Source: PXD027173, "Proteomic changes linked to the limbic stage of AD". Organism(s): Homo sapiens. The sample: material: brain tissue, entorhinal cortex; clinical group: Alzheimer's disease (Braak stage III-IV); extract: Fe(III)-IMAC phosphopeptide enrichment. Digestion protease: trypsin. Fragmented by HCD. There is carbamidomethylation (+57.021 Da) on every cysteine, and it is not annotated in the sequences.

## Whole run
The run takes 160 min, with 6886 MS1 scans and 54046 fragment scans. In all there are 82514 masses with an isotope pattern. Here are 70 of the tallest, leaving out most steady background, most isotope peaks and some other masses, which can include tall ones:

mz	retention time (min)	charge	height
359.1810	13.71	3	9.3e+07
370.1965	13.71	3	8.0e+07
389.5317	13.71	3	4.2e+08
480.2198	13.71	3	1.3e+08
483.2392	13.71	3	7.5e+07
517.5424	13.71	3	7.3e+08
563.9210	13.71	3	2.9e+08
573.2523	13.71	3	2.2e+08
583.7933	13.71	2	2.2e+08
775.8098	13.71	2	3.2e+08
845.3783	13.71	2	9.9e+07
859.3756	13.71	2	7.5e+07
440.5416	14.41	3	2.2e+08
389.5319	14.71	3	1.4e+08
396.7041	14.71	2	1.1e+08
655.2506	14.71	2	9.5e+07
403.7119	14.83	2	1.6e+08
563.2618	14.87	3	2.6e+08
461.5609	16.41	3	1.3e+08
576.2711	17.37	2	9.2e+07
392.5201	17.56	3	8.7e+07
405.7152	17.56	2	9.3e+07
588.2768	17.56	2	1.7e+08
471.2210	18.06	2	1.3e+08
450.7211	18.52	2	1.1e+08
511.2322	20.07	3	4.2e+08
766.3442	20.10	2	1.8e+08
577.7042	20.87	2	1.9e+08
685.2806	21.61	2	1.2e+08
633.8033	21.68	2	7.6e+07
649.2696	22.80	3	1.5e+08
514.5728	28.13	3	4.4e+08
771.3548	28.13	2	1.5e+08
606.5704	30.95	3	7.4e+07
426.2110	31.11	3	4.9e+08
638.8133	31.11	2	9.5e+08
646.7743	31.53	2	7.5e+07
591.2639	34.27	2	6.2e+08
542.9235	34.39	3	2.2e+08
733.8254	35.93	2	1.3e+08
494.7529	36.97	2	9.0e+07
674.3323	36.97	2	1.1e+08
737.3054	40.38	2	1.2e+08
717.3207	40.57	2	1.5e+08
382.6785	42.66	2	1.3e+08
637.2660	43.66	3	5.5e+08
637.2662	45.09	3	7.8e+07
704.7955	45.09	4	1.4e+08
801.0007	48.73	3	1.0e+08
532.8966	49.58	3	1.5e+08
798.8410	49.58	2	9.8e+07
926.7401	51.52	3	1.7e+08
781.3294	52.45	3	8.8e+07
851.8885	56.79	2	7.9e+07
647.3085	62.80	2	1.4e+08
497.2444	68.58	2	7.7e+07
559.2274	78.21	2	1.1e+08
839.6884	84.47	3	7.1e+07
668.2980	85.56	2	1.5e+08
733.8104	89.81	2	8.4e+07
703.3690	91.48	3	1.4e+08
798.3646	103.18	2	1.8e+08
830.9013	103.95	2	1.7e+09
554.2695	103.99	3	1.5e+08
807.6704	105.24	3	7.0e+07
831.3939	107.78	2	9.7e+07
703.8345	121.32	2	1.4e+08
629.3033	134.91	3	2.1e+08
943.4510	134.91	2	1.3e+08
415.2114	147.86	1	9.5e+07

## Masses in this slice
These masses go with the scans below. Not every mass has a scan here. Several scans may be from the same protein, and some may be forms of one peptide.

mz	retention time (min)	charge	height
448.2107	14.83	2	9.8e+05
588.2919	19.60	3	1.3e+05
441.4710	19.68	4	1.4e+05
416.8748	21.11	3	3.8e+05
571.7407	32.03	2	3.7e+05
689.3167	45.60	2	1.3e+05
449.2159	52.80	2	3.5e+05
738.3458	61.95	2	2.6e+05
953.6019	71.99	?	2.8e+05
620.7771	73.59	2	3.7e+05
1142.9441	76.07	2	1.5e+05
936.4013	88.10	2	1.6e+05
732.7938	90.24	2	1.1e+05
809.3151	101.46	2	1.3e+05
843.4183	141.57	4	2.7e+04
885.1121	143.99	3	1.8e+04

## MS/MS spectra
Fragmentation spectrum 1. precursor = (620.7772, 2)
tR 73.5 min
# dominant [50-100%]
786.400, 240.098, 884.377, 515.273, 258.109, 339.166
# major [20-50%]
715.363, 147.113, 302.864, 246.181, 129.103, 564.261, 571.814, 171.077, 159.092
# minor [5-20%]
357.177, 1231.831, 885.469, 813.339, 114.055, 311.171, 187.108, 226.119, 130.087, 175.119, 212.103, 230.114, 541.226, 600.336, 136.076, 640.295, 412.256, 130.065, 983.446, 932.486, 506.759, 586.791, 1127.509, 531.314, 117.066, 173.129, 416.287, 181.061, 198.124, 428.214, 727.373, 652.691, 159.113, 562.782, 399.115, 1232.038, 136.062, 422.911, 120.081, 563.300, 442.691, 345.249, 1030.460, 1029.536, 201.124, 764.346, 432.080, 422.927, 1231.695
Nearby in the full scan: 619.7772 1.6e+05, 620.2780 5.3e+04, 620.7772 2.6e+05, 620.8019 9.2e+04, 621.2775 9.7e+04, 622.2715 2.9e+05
Proposed peptides:
- [+42.0106]-AGSVADS[+79.9663]DAVVK 0.99
Source protein: Galectin-related protein (LGALSL, Q3ZCW2)
Labelled peaks:
m/z 114.06: b1
m/z 129.10: y1-H2O
m/z 130.09: y1-NH3
m/z 147.11: y1
m/z 159.11: internal-SV-CO
m/z 171.08: b2
m/z 187.11: internal-SV
m/z 230.11: a3
m/z 240.10: b3-H2O
m/z 246.18: y2
m/z 258.11: b3
m/z 339.17: b4-H2O
m/z 345.25: y3
m/z 357.18: b4
m/z 416.29: y4
m/z 428.21: b5
m/z 442.69: y8++
m/z 531.31: y5
m/z 600.34: y6-H3PO4
m/z 715.36: y7-H3PO4
m/z 786.40: y8-H3PO4
m/z 813.34: y7
m/z 884.38: y8
m/z 885.47: y9-H3PO4
m/z 983.45: y9
m/z 1127.51: y11

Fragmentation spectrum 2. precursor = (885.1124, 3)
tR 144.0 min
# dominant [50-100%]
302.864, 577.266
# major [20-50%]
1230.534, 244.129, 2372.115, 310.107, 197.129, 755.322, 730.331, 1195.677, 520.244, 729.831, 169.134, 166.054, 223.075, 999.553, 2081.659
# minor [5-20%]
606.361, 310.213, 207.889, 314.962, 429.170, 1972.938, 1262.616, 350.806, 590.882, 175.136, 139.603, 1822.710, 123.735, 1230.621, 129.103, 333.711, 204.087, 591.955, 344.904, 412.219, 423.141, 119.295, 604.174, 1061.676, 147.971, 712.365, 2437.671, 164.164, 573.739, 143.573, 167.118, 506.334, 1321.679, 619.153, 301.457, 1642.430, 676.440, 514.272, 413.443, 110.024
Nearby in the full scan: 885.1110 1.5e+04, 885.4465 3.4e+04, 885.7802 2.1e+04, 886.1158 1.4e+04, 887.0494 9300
Proposed peptides:
- DSDKPET[+79.9663]PPVVNVPVPVLIGPISGM[+15.9949] 0.80
- DS[+79.9663]DKPETPPVVNVPVPVLIGPISGM[+15.9949] 0.10
Source protein: Protein MON2 homolog (MON2, Q7Z3U7)
Labelled peaks (first sequence):
m/z 166.05: y1
m/z 223.08: y2
m/z 310.11: y3
m/z 310.21: internal-PVL
m/z 506.33: internal-PVPVL
m/z 520.24: y5
m/z 573.74: b10++
m/z 577.27: y6
m/z 606.36: internal-PPVVNV
m/z 729.83: b13++
m/z 730.33: b13++ iso1
m/z 755.32: b7-H3PO4
m/z 999.55: y10
m/z 1195.68: y12

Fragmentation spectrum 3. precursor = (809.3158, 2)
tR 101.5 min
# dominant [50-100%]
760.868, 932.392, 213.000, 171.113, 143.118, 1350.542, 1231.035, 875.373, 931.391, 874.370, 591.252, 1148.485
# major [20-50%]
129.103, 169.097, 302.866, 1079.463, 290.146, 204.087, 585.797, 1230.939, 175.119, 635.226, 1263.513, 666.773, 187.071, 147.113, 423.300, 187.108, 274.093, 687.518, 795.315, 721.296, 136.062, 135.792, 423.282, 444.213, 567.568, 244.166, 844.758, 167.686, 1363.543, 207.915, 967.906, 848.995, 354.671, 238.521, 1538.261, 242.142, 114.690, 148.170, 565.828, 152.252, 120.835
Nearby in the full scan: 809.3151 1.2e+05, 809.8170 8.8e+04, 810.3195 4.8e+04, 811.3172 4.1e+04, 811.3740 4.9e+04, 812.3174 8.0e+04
Proposed peptides:
- AVSDS[+79.9663]FGPGEWDDR 0.65
- AVS[+79.9663]DSFGPGEWDDR 0.25
Source protein: Protein lifeguard 3 (TMBIM1, Q969X1)
Labelled peaks (first sequence):
m/z 143.12: a2
m/z 171.11: b2
m/z 175.12: y1
m/z 290.15: y2
m/z 591.25: y4
m/z 874.37: y7
m/z 931.39: y8

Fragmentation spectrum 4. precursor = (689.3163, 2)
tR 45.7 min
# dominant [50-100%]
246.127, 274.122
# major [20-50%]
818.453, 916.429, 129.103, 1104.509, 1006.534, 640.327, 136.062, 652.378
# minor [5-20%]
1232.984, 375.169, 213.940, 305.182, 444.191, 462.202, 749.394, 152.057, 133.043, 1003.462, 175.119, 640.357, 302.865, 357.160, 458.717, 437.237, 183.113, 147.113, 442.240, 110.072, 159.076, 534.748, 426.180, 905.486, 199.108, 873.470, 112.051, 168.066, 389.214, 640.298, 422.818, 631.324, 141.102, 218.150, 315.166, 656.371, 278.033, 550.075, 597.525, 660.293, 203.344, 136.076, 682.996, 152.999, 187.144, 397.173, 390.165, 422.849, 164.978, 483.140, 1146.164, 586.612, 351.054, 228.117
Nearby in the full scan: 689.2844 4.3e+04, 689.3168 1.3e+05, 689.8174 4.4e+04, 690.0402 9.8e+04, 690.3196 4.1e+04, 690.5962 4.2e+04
Proposed peptides:
- CLTSPS[+79.9663]PIHSAK 0.99
Source protein: Isoform 2 of Dixin (DIXDC1, Q155Q3-2)
Labelled peaks:
m/z 110.07: Imm-H
m/z 129.10: y1-H2O
m/z 133.04: a1
m/z 147.11: y1
m/z 159.08: internal-SA
m/z 218.15: y2
m/z 246.13: a2
m/z 274.12: b2
m/z 305.18: y3
m/z 357.16: b3-H2O
m/z 375.17: b3
m/z 442.24: y4
m/z 444.19: b4-H2O
m/z 458.72: y8++
m/z 462.20: b4
m/z 640.33: prec-H3PO4++
m/z 652.38: y6
m/z 818.45: y8-H3PO4
m/z 905.49: y9-H3PO4
m/z 916.43: y8
m/z 1003.46: y9
m/z 1006.53: y10-H3PO4
m/z 1104.51: y10

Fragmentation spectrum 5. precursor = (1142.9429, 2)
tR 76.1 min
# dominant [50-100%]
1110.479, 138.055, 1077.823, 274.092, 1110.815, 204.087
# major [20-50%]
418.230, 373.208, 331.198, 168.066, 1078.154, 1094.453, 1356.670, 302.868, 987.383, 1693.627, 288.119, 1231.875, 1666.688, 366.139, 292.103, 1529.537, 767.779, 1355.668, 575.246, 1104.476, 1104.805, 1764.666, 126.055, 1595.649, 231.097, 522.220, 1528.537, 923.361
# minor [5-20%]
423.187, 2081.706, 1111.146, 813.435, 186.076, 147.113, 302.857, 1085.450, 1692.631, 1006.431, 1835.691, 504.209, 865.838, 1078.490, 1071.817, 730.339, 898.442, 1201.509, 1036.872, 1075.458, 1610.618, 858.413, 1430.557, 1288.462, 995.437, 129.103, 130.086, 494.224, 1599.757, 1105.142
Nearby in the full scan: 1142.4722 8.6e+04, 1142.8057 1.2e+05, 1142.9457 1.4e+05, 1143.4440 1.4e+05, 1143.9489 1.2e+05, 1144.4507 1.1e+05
Proposed peptides:
- TEGYAAFQEDS[+79.9663]SGDEAESPSK 0.90
- TEGYAAFQEDSS[+79.9663]GDEAESPSK 0.10
Source protein: RalA-binding protein 1 (RALBP1, Q15311)
Labelled peaks (first sequence):
m/z 129.10: y1-H2O
m/z 130.09: y1-NH3
m/z 147.11: y1
m/z 231.10: b2
m/z 288.12: b3
m/z 331.20: y3
m/z 418.23: y4
m/z 494.22: a5
m/z 504.21: b5-H2O
m/z 522.22: b5
m/z 575.25: b6-H2O
m/z 1006.43: y10
m/z 1075.46: y11-H3PO4
m/z 1094.45: b10-H2O
m/z 1288.46: y12
m/z 1528.54: y14-NH3
m/z 1529.54: y14-NH3 iso1
m/z 1692.63: y15

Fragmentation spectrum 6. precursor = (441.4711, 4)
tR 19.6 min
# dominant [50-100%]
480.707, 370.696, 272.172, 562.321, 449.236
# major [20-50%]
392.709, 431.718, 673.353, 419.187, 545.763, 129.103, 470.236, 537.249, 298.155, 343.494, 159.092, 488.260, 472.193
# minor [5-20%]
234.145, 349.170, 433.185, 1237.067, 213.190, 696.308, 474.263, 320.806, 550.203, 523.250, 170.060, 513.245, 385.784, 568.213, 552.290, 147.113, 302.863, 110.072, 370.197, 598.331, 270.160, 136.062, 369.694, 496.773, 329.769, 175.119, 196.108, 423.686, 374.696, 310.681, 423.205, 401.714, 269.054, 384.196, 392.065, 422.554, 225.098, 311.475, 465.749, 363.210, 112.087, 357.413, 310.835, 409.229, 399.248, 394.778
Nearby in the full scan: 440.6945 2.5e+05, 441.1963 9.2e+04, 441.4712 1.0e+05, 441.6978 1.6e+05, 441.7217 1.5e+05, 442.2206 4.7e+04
Proposed peptides:
- RKNT[+79.9663]HENIQLSQSK 0.99
Source protein: Membrane-bound glycerophospholipid O-acyltransferase 2 (MBOAT2, Q6ZWT7)
Labelled peaks:
m/z 110.07: Imm-H
m/z 112.09: Imm-R-NH3
m/z 129.10: y1-H2O
m/z 147.11: y1
m/z 234.15: y2
m/z 320.81: b7+++
m/z 374.70: b6-H3PO4++
m/z 399.25: b3
m/z 423.69: b6++
m/z 431.72: b7-H3PO4++
m/z 449.24: y4
m/z 472.19: b7-NH3++
m/z 480.71: b7++
m/z 488.26: b8-H3PO4++
m/z 537.25: b8++
m/z 552.29: b9-H3PO4++
m/z 562.32: y5
m/z 673.35: y6-NH3

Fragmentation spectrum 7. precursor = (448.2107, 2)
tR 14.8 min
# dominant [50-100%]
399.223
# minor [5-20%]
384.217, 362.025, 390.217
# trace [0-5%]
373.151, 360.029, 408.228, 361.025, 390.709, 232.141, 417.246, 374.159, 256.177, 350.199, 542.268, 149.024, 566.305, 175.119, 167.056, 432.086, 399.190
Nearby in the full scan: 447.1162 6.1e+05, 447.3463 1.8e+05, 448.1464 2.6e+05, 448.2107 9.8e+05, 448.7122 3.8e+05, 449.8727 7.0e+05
Proposed peptides:
- RVPGSS[+79.9663]GR 0.45
- RVPGS[+79.9663]SGR 0.40
Source protein: Serine/threonine-protein kinase OSR1 (OXSR1, O95747)
Labelled peaks (first sequence):
m/z 175.12: y1
m/z 232.14: y2
m/z 256.18: b2
m/z 399.22: prec-H3PO4++
m/z 542.27: y6-H3PO4
m/z 566.31: b6-H3PO4

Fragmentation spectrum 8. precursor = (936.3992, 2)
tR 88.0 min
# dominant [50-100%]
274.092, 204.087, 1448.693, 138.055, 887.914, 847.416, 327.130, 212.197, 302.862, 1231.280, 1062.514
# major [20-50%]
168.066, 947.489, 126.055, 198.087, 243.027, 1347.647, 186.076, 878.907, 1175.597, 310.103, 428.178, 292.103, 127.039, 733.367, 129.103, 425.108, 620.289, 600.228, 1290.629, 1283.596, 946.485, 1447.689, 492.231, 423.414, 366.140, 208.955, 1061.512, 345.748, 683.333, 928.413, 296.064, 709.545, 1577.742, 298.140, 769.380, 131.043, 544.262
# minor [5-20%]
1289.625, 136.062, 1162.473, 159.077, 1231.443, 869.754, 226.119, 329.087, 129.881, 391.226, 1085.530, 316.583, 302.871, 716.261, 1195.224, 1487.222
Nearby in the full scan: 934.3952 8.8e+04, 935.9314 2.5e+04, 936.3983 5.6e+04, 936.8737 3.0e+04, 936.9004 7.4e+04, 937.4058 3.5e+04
Proposed peptides:
- S[+79.9663]QETGDLDVGGLQETDK 0.99
Source protein: Fibulin-1 (FBLN1, P23142)
Labelled peaks:
m/z 129.10: y1-H2O
m/z 198.09: b2-H3PO4
m/z 296.06: b2
m/z 327.13: b3-H3PO4
m/z 425.11: b3
m/z 428.18: b4-H3PO4
m/z 492.23: y4
m/z 600.23: b6-H3PO4
m/z 620.29: y5
m/z 733.37: y6
m/z 847.42: y8
m/z 946.49: y9
m/z 1061.51: y10
m/z 1289.63: y12
m/z 1290.63: y12 iso1
m/z 1447.69: y14

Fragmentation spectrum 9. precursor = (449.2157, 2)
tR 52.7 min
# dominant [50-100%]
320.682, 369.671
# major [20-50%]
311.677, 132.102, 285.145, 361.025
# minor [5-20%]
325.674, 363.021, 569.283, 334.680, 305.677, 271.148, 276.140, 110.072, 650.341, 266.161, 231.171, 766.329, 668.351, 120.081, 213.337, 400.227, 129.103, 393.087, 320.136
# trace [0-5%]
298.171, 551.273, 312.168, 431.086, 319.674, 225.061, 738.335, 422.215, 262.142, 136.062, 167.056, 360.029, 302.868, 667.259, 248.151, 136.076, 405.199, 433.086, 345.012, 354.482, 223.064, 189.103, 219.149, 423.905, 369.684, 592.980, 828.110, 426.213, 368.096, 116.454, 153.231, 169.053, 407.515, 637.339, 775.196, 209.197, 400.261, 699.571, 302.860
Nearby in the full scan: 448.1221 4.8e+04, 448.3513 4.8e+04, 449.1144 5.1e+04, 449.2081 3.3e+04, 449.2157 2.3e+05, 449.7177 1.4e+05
Proposed peptides:
- HKSS[+79.9663]FVI 0.65
- HKS[+79.9663]SFVI 0.35
Source protein: Junctional adhesion molecule C (JAM3, Q9BX67)
Labelled peaks (first sequence):
m/z 110.07: Imm-H
m/z 120.08: Imm-F
m/z 132.10: y1
m/z 231.17: y2
m/z 248.15: b2-H2O
m/z 266.16: b2
m/z 285.15: b5-H3PO4++
m/z 334.68: b6-H3PO4++
m/z 400.23: prec-H3PO4++
m/z 422.22: b4-H3PO4
m/z 569.28: b5-H3PO4
m/z 667.26: b5
m/z 668.35: b6-H3PO4
m/z 738.34: a6
m/z 766.33: b6

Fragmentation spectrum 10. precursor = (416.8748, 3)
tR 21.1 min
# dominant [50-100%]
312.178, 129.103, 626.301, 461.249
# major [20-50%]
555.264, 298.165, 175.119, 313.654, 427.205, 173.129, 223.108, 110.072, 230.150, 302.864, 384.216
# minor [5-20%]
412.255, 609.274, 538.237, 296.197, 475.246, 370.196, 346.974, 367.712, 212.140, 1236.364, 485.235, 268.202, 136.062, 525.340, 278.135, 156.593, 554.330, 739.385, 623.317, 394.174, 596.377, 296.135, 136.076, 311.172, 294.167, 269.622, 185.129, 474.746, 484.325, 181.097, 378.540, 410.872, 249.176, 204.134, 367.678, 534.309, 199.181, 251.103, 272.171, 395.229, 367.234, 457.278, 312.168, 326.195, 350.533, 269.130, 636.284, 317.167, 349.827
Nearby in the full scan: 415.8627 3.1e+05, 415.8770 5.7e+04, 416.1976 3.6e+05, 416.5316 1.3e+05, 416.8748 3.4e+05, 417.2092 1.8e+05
Proposed peptides:
- TKS[+79.9663]LIAQDHR 0.95
Source protein: Rho guanine nucleotide exchange factor 10 (ARHGEF10, O15013)
Labelled peaks:
m/z 110.07: Imm-H
m/z 156.59: y2++
m/z 175.12: y1
m/z 185.13: internal-IA
m/z 212.14: b2-H2O
m/z 230.15: b2
m/z 269.13: y4-H2O++
m/z 269.62: y4-NH3++
m/z 278.14: y4++
m/z 294.17: y2-H2O
m/z 312.18: y2
m/z 313.65: y5++
m/z 370.20: y6++
m/z 384.22: prec-H3PO4+++
m/z 394.17: internal-S[+79.9663]LI
m/z 410.87: prec-H2O+++
m/z 412.26: b4-H3PO4
m/z 427.21: y3
m/z 461.25: y8-H3PO4++
m/z 525.34: b5-H3PO4
m/z 538.24: y4-NH3
m/z 555.26: y4
m/z 596.38: b6-H3PO4
m/z 609.27: y5-NH3
m/z 623.32: b5
m/z 626.30: y5
m/z 739.39: y6

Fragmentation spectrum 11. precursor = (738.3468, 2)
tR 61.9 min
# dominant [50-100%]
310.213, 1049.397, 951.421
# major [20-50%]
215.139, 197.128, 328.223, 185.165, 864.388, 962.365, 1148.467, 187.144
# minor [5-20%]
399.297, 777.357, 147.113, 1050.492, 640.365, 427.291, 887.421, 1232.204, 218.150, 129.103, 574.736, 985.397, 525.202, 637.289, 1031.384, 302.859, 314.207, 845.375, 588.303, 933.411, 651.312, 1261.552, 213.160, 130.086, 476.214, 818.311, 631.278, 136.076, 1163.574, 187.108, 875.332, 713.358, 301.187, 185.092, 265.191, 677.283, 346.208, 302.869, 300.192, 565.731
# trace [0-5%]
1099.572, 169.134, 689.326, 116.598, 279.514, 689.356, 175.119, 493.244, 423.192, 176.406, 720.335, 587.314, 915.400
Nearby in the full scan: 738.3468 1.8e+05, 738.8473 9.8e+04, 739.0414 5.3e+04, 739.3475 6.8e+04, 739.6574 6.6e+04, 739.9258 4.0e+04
Proposed peptides:
- ITLVSSGS[+79.9663]GTM[+15.9949]GAAK 0.95
Source protein: Flotillin-1 (FLOT1, O75955)
Labelled peaks:
m/z 129.10: y1-H2O
m/z 130.09: y1-NH3
m/z 147.11: y1
m/z 185.17: internal-LV-CO
m/z 187.11: internal-VS
m/z 187.14: a2
m/z 197.13: b2-H2O
m/z 213.16: internal-LV
m/z 215.14: b2
m/z 218.15: y2
m/z 300.19: internal-LVS
m/z 310.21: b3-H2O
m/z 314.21: internal-TLV
m/z 328.22: b3
m/z 346.21: y4
m/z 399.30: a4
m/z 427.29: b4
m/z 476.21: y5-NH3
m/z 493.24: y5
m/z 525.20: y11++
m/z 565.73: y12-H2O++
m/z 574.74: y12++
m/z 587.31: y7-CH4SO
m/z 631.28: y13++
m/z 640.37: b7-H2O
m/z 651.31: y7
m/z 689.36: prec-H3PO4++
m/z 720.34: y8-H3PO4
m/z 777.36: y9-H3PO4
m/z 818.31: y8
m/z 864.39: b9-H2O
m/z 875.33: y9
m/z 951.42: y11-H3PO4
m/z 962.37: y10
m/z 985.40: y11-CH4SO
m/z 1031.38: y11-H2O
m/z 1049.40: y11
m/z 1050.49: y12-H3PO4
m/z 1148.47: y12
m/z 1163.57: y13-H3PO4
m/z 1261.55: y13

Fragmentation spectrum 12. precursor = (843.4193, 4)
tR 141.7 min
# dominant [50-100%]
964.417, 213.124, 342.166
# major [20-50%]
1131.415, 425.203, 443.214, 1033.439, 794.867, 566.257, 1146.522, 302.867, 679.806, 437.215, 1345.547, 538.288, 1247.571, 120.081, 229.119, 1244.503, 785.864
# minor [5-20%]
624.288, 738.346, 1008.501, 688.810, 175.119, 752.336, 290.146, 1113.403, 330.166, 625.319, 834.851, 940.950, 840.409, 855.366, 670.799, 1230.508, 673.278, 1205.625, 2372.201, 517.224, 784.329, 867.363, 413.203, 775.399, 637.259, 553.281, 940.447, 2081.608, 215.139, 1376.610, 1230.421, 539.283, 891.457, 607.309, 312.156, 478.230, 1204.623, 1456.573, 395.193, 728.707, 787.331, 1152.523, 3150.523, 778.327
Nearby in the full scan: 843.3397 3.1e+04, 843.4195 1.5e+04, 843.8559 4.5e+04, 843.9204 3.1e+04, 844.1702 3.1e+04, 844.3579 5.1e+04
Proposed peptides:
- ILDPNTGEPAPVLSSPPPADVSTFLAFPS[+79.9663]PEK 0.90
Source protein: Ran GTPase-activating protein 1 (RANGAP1, P46060)
Labelled peaks:
m/z 120.08: Imm-F
m/z 539.28: y5-H3PO4
m/z 637.26: y5
m/z 784.33: y6
m/z 785.86: y14-H2O++
m/z 794.87: y14++
m/z 840.41: b8
m/z 855.37: y7
m/z 891.46: y17-H3PO4++
m/z 940.45: y17++
m/z 940.95: y17++ iso1
m/z 1008.50: b10
m/z 1204.62: b12
m/z 1205.63: y11-H3PO4

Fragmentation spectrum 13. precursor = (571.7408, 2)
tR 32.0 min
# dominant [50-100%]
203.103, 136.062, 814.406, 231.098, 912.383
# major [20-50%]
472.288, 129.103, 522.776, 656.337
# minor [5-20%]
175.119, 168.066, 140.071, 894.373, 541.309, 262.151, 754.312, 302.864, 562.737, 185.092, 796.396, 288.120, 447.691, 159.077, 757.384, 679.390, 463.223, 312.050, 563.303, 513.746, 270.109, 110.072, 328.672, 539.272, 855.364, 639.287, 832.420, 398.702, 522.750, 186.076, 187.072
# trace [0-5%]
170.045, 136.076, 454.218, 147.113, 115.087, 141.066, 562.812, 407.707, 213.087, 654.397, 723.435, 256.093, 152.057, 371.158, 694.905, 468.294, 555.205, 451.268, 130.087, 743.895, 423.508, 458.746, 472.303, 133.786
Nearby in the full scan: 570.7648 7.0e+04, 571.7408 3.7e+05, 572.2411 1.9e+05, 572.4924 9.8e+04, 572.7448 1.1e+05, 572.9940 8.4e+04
Proposed peptides:
- TEGTDS[+79.9663]PLSR 0.99
Source protein: Isoform 2 of Dixin (DIXDC1, Q155Q3-2) (or a close relative)
Labelled peaks:
m/z 141.07: internal-GT-H2O
m/z 159.08: internal-GT
m/z 175.12: y1
m/z 187.07: internal-EG
m/z 203.10: a2
m/z 213.09: b2-H2O
m/z 231.10: b2
m/z 262.15: y2
m/z 270.11: b3-H2O
m/z 288.12: b3
m/z 328.67: y6-H3PO4++
m/z 371.16: b4-H2O
m/z 407.71: y8-H3PO4++
m/z 447.69: y8-H2O++
m/z 472.29: y4
m/z 522.75: prec-H3PO4++
m/z 541.31: y5-H3PO4
m/z 562.74: prec-H2O++
m/z 639.29: y5
m/z 656.34: y6-H3PO4
m/z 754.31: y6
m/z 757.38: y7-H3PO4
m/z 814.41: y8-H3PO4
m/z 855.36: y7
m/z 894.37: y8-H2O
m/z 912.38: y8

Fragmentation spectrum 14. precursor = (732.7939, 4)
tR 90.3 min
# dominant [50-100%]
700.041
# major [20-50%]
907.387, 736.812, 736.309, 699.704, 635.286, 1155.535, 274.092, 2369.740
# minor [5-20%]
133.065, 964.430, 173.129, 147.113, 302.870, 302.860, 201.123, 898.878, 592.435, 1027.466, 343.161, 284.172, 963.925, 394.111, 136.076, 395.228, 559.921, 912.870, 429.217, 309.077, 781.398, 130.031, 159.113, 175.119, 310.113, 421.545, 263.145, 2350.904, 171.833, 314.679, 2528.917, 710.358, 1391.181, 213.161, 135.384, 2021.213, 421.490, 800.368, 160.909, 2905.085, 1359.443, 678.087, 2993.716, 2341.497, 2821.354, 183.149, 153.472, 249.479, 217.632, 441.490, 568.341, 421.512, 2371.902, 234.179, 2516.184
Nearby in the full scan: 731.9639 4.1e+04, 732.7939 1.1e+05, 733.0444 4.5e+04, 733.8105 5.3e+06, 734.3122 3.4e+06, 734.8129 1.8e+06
Proposed peptides:
- M[+15.9949]NCS[+79.9663]PTSQIDNIGEEEMDASTTHHK 0.80
- M[+15.9949]NCSPT[+79.9663]SQIDNIGEEEMDASTTHHK 0.05
Source protein: RAC-gamma serine/threonine-protein kinase (AKT3, Q9Y243)
Labelled peaks (first sequence):
m/z 147.11: y1
m/z 284.17: y2
m/z 343.16: y9+++
m/z 710.36: y6
m/z 736.31: y13++
m/z 736.81: y13++ iso1
m/z 781.40: y7
m/z 898.88: y16-NH3++
m/z 907.39: y16++
m/z 963.93: y17++
m/z 964.43: y17++ iso1
m/z 1027.47: y9

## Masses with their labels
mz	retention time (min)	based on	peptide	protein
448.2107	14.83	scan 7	RVPGSS[+79.9663]GR (site uncertain)	OXSR1
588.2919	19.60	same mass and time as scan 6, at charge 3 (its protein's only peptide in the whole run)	RKNT[+79.9663]HENIQLSQSK	MBOAT2 (rests on one peptide)
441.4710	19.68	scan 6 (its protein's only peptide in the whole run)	RKNT[+79.9663]HENIQLSQSK	MBOAT2 (rests on one peptide)
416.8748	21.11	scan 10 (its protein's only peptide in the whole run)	TKS[+79.9663]LIAQDHR	ARHGEF10 (rests on one peptide)
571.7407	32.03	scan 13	TEGTDS[+79.9663]PLSR	DIXDC1 (or a close relative)
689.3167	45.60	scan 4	CLTSPS[+79.9663]PIHSAK	DIXDC1
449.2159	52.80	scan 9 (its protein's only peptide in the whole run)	HKSS[+79.9663]FVI (site uncertain)	JAM3 (rests on one peptide)
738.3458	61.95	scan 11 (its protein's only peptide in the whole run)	ITLVSSGS[+79.9663]GTM[+15.9949]GAAK	FLOT1 (rests on one peptide)
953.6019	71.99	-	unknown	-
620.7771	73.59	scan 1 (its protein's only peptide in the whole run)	[+42.0106]-AGSVADS[+79.9663]DAVVK	LGALSL (rests on one peptide)
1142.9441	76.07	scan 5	TEGYAAFQEDS[+79.9663]SGDEAESPSK (site uncertain)	RALBP1
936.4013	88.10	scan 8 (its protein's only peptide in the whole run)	S[+79.9663]QETGDLDVGGLQETDK	FBLN1 (rests on one peptide)
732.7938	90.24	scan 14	M[+15.9949]NCS[+79.9663]PTSQIDNIGEEEMDASTTHHK (site uncertain)	AKT3
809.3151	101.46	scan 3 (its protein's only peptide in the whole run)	AVSDS[+79.9663]FGPGEWDDR (site uncertain)	TMBIM1 (rests on one peptide)
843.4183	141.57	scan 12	ILDPNTGEPAPVLSSPPPADVSTFLAFPS[+79.9663]PEK	RANGAP1
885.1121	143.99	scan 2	DSDKPET[+79.9663]PPVVNVPVPVLIGPISGM[+15.9949] (site uncertain)	MON2

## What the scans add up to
- Scans 4 and 13: 2 peptides of Isoform 2 of Dixin (DIXDC1, Q155Q3-2). These scans cover residues 8-19 and 45-54 of its 472 residues. 1 of the peptides could also come from a close relative.